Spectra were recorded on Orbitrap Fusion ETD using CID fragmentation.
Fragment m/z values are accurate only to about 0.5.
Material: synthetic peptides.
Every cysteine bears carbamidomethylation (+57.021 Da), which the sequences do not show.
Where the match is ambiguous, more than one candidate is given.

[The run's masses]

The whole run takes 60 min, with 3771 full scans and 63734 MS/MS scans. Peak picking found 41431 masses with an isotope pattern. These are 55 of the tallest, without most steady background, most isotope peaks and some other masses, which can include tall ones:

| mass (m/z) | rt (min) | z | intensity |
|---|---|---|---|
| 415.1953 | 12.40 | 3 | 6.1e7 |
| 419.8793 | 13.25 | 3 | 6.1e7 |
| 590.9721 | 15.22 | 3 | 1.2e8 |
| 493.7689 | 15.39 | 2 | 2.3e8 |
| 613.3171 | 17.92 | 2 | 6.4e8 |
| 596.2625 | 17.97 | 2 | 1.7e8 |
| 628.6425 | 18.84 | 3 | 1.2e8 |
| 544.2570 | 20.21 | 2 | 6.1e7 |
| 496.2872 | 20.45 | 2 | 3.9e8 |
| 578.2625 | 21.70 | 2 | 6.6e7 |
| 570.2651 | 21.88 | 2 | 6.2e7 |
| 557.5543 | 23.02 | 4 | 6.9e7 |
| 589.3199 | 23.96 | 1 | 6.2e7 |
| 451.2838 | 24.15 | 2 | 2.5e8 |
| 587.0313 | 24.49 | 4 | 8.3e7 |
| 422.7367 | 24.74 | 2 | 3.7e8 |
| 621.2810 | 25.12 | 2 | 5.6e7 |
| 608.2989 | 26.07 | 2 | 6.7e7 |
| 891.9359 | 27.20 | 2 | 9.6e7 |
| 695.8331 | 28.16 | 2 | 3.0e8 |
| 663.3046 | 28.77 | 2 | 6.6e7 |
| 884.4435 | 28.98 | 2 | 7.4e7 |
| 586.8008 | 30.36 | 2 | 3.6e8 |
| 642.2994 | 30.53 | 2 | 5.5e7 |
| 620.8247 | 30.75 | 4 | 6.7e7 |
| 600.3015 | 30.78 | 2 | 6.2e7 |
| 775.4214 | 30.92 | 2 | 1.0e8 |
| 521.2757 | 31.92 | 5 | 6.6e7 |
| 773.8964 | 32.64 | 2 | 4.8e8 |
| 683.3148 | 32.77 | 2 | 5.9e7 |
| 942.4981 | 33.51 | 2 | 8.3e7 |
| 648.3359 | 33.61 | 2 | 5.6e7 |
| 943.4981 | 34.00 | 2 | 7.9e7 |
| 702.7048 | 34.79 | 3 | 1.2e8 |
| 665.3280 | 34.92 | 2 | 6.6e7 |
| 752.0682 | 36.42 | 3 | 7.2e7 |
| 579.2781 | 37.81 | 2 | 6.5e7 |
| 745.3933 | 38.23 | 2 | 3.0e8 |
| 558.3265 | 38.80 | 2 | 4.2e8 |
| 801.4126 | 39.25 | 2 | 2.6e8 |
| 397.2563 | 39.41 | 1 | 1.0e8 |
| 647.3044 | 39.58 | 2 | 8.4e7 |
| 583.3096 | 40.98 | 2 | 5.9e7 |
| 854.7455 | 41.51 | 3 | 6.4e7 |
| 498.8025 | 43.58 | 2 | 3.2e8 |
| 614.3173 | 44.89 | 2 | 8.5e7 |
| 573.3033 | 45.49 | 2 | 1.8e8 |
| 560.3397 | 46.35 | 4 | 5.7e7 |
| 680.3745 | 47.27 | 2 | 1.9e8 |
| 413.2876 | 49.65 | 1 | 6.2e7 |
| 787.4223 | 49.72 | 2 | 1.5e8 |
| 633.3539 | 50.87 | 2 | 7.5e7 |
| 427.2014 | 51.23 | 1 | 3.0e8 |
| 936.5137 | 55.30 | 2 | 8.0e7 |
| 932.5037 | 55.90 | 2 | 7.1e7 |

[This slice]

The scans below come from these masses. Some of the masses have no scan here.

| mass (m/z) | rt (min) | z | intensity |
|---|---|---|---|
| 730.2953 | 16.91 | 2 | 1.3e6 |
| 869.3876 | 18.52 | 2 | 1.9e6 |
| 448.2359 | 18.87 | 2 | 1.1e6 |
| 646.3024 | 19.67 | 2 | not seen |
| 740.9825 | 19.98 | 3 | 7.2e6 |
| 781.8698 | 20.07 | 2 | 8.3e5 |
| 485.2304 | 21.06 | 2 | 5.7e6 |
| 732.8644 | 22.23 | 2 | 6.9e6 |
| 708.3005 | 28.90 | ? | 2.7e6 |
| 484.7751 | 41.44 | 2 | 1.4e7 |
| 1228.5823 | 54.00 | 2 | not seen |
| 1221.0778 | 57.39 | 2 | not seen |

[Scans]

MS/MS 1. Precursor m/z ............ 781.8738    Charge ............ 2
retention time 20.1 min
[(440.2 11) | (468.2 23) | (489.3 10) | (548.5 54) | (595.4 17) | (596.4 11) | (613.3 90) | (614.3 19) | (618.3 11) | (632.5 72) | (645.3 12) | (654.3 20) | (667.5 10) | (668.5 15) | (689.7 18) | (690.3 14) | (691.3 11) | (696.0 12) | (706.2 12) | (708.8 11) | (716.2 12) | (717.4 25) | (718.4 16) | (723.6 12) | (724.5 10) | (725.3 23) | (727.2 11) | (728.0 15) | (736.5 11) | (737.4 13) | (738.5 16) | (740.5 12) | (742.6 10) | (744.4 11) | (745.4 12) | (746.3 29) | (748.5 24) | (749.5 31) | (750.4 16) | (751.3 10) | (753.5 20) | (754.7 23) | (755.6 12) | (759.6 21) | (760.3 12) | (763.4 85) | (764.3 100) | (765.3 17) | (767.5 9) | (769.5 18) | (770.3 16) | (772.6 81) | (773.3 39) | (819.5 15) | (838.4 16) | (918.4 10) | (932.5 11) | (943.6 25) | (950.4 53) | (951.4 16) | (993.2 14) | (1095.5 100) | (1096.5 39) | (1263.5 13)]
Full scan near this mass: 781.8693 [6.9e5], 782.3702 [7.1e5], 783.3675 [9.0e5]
Proposed peptide: SPDPAPCGPAPPGNTK 90%
Explained peaks: 440.2 a5; 468.2 b5; 548.5 y11++; 613.3 y6; 614.3 y6 iso1; 632.5 y13++; 725.3 b7; 738.5 y15++; 764.3 b8-H2O; 765.3 b8-H2O iso1; 772.6 parent-H2O++; 838.4 y9; 932.5 b10-H2O; 950.4 b10; 951.4 b10 iso1; 1095.5 y11; 1096.5 y11 iso1; 1263.5 y13

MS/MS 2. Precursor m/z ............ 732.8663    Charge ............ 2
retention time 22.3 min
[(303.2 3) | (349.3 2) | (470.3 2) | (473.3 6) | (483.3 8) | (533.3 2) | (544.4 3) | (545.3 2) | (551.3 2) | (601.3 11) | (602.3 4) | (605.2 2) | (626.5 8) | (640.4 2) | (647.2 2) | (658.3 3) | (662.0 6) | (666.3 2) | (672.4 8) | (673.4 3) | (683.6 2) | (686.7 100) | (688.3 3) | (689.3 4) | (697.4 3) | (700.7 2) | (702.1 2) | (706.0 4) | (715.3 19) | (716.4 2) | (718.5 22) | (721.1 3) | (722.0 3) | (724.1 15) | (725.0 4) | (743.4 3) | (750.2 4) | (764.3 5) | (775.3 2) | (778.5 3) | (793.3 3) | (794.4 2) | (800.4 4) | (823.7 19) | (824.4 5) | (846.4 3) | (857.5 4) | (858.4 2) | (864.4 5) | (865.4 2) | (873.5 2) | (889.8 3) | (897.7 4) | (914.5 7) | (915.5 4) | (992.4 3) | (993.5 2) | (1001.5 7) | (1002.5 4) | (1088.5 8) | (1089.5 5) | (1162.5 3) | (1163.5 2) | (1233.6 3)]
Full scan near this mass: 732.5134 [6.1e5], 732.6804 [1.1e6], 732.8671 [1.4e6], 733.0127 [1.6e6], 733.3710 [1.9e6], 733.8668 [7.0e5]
Proposed peptide: AAAYSSGGGAAGAGLAGR 99%
Explained peaks: 303.2 y3; 473.3 y5; 544.4 y6; 551.3 b6; 601.3 y7; 602.3 y7 iso1; 626.5 y15++; 647.2 b8-H2O; 662.0 y16++; 672.4 y8; 673.4 y8 iso1; 697.4 y17++; 724.1 parent-H2O++; 743.4 y9; 775.3 b10-H2O; 793.3 b10; 800.4 y10; 846.4 b11-H2O; 857.5 y11; 858.4 y11 iso1; 864.4 b11; 865.4 b11 iso1; 914.5 y12; 915.5 y12 iso1; 992.4 b13; 993.5 b13 iso1; 1001.5 y13; 1002.5 y13 iso1; 1088.5 y14; 1089.5 y14 iso1; 1162.5 b15; 1163.5 b15 iso1

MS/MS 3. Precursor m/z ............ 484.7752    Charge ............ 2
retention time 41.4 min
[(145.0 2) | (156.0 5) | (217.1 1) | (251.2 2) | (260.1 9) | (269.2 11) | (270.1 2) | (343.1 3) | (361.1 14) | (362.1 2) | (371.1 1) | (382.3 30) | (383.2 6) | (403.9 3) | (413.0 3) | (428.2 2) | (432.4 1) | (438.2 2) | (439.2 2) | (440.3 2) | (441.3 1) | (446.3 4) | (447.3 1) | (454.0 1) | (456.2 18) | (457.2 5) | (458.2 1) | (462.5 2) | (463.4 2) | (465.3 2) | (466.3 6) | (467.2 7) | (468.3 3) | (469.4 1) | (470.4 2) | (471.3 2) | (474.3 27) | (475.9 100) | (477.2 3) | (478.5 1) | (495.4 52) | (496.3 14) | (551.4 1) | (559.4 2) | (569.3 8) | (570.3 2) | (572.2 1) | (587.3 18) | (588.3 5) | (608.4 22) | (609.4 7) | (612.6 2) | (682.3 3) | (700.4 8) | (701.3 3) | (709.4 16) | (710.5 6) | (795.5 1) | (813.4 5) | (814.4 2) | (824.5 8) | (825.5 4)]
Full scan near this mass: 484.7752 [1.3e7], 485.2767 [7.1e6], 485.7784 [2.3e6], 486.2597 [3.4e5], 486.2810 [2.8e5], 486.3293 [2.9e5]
Proposed peptide: SGDTLLLLH 99%
Explained peaks: 156.0 y1; 260.1 b3; 269.2 y2; 343.1 b4-H2O; 361.1 b4; 362.1 b4 iso1; 382.3 y3; 383.2 y3 iso1; 413.0 y7++; 446.3 a5; 456.2 b5-H2O; 474.3 b5; 475.9 parent-H2O++; 495.4 y4; 496.3 y4 iso1; 569.3 b6-H2O; 570.3 b6-H2O iso1; 587.3 b6; 588.3 b6 iso1; 608.4 y5; 609.4 y5 iso1; 682.3 b7-H2O; 700.4 b7; 701.3 b7 iso1; 709.4 y6; 710.5 y6 iso1; 813.4 b8; 814.4 b8 iso1; 824.5 y7; 825.5 y7 iso1

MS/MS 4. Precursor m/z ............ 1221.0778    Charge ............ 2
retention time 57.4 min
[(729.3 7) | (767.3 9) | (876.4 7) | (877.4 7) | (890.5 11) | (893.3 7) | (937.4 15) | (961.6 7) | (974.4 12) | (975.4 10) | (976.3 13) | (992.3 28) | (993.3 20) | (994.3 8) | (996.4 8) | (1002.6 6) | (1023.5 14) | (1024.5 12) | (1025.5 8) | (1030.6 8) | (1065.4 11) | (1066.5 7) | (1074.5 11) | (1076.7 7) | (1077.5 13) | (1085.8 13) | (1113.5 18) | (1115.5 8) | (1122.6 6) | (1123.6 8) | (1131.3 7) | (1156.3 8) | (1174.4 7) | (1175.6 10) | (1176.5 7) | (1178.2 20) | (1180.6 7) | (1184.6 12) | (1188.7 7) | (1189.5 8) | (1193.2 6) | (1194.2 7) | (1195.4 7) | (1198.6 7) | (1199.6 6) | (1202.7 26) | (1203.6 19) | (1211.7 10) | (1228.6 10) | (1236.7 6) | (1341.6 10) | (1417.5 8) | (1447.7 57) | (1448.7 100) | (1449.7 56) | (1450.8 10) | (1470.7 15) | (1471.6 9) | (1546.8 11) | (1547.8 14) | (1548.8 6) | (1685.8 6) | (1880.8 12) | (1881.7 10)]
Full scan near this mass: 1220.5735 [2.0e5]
Proposed peptide: GFLNQPVDVELYQGLWDMCR as its M+1 isotope 90%
Explained peaks: 767.3 y5; 937.4 y7; 1065.4 y8; 1066.5 y8 iso1; 1184.6 a11; 1211.7 parent-H2O++; 1228.6 y9; 1341.6 y10; 1470.7 y11; 1471.6 y11 iso1; 1880.8 y15; 1881.7 y15 iso1

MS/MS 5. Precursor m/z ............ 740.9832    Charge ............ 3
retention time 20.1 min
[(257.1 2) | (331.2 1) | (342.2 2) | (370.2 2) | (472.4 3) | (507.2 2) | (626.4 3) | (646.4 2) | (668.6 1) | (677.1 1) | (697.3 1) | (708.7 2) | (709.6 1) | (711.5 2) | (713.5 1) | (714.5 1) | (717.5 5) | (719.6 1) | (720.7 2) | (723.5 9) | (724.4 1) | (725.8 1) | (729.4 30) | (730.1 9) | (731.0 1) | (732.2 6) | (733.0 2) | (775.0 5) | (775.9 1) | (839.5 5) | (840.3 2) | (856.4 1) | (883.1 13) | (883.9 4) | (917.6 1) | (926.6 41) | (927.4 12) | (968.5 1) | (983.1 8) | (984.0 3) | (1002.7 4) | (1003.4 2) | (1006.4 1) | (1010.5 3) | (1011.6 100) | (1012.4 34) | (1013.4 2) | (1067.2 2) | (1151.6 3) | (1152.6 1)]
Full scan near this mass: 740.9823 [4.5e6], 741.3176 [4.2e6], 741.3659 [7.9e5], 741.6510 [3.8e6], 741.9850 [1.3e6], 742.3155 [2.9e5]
Proposed peptide: AQGLSSEASVESNEDSDHACK 90%
Explained peaks: 370.2 b4; 775.0 y14++; 839.5 y15++; 883.1 y16++; 926.6 y17++; 983.1 y18++; 1002.7 y19-H2O++; 1011.6 y19++

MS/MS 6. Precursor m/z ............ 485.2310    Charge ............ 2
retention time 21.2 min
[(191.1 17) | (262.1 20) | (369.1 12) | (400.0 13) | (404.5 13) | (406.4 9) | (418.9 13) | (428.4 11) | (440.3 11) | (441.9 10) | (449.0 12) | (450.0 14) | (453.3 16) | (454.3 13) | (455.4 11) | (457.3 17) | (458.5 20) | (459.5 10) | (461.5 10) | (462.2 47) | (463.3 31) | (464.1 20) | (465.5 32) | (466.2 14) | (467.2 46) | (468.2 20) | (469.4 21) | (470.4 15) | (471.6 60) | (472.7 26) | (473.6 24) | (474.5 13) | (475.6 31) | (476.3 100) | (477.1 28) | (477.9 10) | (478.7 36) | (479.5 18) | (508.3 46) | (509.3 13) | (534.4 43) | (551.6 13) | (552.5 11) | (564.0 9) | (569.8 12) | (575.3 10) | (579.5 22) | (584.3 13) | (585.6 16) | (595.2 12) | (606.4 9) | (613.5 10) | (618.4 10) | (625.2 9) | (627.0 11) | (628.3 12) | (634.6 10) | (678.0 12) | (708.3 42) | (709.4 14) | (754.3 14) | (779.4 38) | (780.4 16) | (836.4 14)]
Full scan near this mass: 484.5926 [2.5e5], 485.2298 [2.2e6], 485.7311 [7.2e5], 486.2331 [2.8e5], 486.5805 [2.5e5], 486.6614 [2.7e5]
Proposed peptide: SKEYSIAGD 99%
Explained peaks: 191.1 y2; 262.1 y3; 441.9 y8++; 462.2 y5; 476.3 parent-H2O++; 508.3 b4; 509.3 b4 iso1; 595.2 b5; 625.2 y6; 708.3 b6; 709.4 b6 iso1; 754.3 y7; 779.4 b7; 780.4 b7 iso1; 836.4 b8

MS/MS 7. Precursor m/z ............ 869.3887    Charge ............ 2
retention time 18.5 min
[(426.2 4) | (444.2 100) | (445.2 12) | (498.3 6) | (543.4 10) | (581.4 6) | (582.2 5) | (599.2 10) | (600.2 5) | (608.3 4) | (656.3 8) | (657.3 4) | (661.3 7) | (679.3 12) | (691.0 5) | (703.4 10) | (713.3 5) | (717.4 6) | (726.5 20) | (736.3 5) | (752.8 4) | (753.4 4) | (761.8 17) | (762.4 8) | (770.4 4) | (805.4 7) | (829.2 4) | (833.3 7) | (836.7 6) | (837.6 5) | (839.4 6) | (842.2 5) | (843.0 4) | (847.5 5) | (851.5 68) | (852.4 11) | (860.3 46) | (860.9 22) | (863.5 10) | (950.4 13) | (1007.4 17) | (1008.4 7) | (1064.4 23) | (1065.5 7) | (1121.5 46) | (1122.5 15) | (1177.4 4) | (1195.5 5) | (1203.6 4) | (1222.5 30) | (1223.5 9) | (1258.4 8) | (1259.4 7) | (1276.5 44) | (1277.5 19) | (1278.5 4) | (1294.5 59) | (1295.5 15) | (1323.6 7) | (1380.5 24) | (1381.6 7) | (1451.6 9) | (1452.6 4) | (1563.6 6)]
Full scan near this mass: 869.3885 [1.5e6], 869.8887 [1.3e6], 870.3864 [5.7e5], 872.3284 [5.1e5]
Proposed peptide: NTAAGTTGGGSCCVPTAR 99%
Explained peaks: 426.2 y4-H2O; 444.2 y4; 445.2 y4 iso1; 498.3 b6-H2O; 543.4 y5; 599.2 b7-H2O; 656.3 b8-H2O; 691.0 y14++; 703.4 y6; 713.3 b9-H2O; 726.5 y15++; 761.8 y16++; 770.4 b10-H2O; 860.3 parent-H2O++; 863.5 y7; 950.4 y8; 1007.4 y9; 1008.4 y9 iso1; 1064.4 y10; 1065.5 y10 iso1; 1121.5 y11; 1122.5 y11 iso1; 1177.4 b13-H2O; 1195.5 b13; 1222.5 y12; 1223.5 y12 iso1; 1276.5 b14-H2O; 1294.5 b14; 1295.5 b14 iso1; 1323.6 y13; 1380.5 y14; 1381.6 y14 iso1; 1451.6 y15; 1452.6 y15 iso1; 1563.6 b17

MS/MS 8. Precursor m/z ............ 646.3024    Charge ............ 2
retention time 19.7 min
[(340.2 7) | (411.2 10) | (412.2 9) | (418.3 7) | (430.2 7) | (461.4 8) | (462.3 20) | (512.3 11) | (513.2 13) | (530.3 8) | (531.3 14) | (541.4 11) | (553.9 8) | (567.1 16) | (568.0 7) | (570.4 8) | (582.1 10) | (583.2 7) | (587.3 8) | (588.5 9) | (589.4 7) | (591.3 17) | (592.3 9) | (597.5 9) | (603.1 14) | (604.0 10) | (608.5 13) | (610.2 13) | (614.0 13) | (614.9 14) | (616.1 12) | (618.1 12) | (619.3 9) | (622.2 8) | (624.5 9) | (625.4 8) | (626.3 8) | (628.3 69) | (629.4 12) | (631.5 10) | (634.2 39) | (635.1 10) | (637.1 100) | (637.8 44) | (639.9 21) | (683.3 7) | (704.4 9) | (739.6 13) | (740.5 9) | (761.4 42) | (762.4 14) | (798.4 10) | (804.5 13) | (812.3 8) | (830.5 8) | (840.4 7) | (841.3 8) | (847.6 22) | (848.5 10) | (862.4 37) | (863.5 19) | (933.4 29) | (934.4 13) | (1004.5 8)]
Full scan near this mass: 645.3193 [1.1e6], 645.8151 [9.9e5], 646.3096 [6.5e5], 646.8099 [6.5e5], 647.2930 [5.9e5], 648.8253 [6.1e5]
Proposed peptide: GTEAATGLEGEEK 99%
Explained peaks: 430.2 b5; 462.3 y4; 513.2 b6-H2O; 531.3 b6; 570.4 b7-H2O; 591.3 y5; 637.1 parent-H2O++; 683.3 b8-H2O; 704.4 y6; 761.4 y7; 762.4 y7 iso1; 812.3 b9-H2O; 830.5 b9; 862.4 y8; 863.5 y8 iso1; 933.4 y9; 934.4 y9 iso1; 1004.5 y10

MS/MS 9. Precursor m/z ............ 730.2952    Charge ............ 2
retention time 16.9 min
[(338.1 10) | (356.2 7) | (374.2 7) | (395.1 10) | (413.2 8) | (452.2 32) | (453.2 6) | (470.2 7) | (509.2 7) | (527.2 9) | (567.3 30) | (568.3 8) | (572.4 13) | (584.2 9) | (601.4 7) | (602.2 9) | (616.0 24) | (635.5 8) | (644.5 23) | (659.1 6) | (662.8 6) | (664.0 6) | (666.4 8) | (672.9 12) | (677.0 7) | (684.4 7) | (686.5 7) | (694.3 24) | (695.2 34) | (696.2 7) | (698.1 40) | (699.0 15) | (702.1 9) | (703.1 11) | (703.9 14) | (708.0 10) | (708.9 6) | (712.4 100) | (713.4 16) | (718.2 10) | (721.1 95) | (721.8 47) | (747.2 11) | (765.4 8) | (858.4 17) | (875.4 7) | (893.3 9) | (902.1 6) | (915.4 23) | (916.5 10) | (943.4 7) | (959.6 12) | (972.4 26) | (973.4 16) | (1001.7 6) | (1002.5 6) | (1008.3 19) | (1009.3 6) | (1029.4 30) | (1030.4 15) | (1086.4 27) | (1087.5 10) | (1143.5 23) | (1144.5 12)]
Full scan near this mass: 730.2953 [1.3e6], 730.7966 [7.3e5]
Proposed peptide: DGGSGGGGGYQDGGYR 99%
Explained peaks: 338.1 y2; 356.2 b5-H2O; 374.2 b5; 395.1 y3; 413.2 b6-H2O; 452.2 y4; 453.2 y4 iso1; 470.2 b7-H2O; 527.2 b8-H2O; 567.3 y5; 568.3 y5 iso1; 572.4 y12++; 584.2 b9-H2O; 602.2 b9; 616.0 y13++; 644.5 y14++; 672.9 y15++; 695.2 y6; 696.2 y6 iso1; 721.1 parent-H2O++; 747.2 b10-H2O; 765.4 b10; 858.4 y7; 875.4 b11-H2O; 893.3 b11; 915.4 y8; 916.5 y8 iso1; 972.4 y9; 973.4 y9 iso1; 1008.3 b12; 1009.3 b12 iso1; 1029.4 y10; 1030.4 y10 iso1; 1086.4 y11; 1087.5 y11 iso1; 1143.5 y12; 1144.5 y12 iso1

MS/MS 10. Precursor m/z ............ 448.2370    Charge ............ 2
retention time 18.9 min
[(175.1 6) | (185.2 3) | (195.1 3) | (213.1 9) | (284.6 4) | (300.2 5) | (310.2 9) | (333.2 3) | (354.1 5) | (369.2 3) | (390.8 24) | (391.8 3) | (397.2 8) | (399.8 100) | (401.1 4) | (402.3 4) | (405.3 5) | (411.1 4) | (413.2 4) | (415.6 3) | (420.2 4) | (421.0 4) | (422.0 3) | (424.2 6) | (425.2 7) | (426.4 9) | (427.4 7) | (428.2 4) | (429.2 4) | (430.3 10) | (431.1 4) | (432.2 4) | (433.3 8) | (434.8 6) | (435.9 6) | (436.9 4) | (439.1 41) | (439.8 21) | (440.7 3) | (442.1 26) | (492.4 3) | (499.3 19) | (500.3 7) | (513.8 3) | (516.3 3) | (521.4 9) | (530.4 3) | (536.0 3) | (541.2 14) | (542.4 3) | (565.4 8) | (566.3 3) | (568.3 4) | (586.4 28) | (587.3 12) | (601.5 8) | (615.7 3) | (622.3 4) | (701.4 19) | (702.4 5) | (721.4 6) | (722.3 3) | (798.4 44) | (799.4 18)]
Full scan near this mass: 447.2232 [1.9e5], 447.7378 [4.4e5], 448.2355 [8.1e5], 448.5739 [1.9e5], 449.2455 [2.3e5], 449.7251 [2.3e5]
Proposed peptide: PPDSPAGVR 99%
Explained peaks: 175.1 y1; 195.1 b2; 310.2 b3; 369.2 a4; 390.8 y8-H2O++; 397.2 b4; 399.8 y8++; 402.3 y4; 439.1 parent-H2O++; 499.3 y5; 500.3 y5 iso1; 565.4 b6; 566.3 b6 iso1; 568.3 y6-H2O; 586.4 y6; 587.3 y6 iso1; 622.3 b7; 701.4 y7; 702.4 y7 iso1; 721.4 b8; 722.3 b8 iso1; 798.4 y8; 799.4 y8 iso1

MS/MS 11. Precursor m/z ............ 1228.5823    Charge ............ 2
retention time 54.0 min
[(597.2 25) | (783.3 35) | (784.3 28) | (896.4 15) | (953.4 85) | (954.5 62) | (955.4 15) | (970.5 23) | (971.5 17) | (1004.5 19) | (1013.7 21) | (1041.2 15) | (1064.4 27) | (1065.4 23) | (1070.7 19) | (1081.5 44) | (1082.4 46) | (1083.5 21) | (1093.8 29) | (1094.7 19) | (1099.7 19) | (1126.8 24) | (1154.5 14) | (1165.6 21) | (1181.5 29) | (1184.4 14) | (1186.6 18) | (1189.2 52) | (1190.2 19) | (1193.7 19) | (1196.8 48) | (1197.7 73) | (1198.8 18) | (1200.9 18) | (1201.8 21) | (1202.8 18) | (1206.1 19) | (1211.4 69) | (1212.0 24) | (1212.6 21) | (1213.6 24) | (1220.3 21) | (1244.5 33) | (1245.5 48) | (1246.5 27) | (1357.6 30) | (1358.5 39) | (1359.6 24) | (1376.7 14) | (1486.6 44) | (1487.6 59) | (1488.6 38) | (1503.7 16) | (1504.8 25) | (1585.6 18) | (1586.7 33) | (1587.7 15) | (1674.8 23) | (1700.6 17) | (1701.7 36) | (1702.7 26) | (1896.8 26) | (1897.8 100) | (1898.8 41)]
Proposed peptide: GFLNQPVDVELYQGLWDM[+15.9949]CR 90%
Explained peaks: 597.2 y4; 783.3 y5; 896.4 y6; 953.4 y7; 954.5 y7 iso1; 970.5 b9; 971.5 b9 iso1; 1064.4 y8-NH3; 1065.4 y8-NH3 iso1; 1081.5 y8; 1099.7 b10; 1126.8 y18++; 1244.5 y9; 1357.6 y10; 1486.6 y11; 1503.7 b13; 1585.6 y12; 1700.6 y13; 1896.8 y15

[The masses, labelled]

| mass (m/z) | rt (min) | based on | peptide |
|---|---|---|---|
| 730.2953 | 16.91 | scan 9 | DGGSGGGGGYQDGGYR |
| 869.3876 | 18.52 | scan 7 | NTAAGTTGGGSCCVPTAR |
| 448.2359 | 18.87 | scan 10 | PPDSPAGVR |
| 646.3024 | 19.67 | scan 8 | GTEAATGLEGEEK |
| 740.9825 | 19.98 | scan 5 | AQGLSSEASVESNEDSDHACK |
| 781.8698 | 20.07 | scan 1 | SPDPAPCGPAPPGNTK |
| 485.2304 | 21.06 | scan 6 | SKEYSIAGD |
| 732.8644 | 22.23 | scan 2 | AAAYSSGGGAAGAGLAGR |
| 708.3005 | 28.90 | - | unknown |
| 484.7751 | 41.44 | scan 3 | SGDTLLLLH |
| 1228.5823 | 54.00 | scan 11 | GFLNQPVDVELYQGLWDM[+15.9949]CR |
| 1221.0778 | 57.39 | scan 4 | GFLNQPVDVELYQGLWDMCR as its M+1 isotope |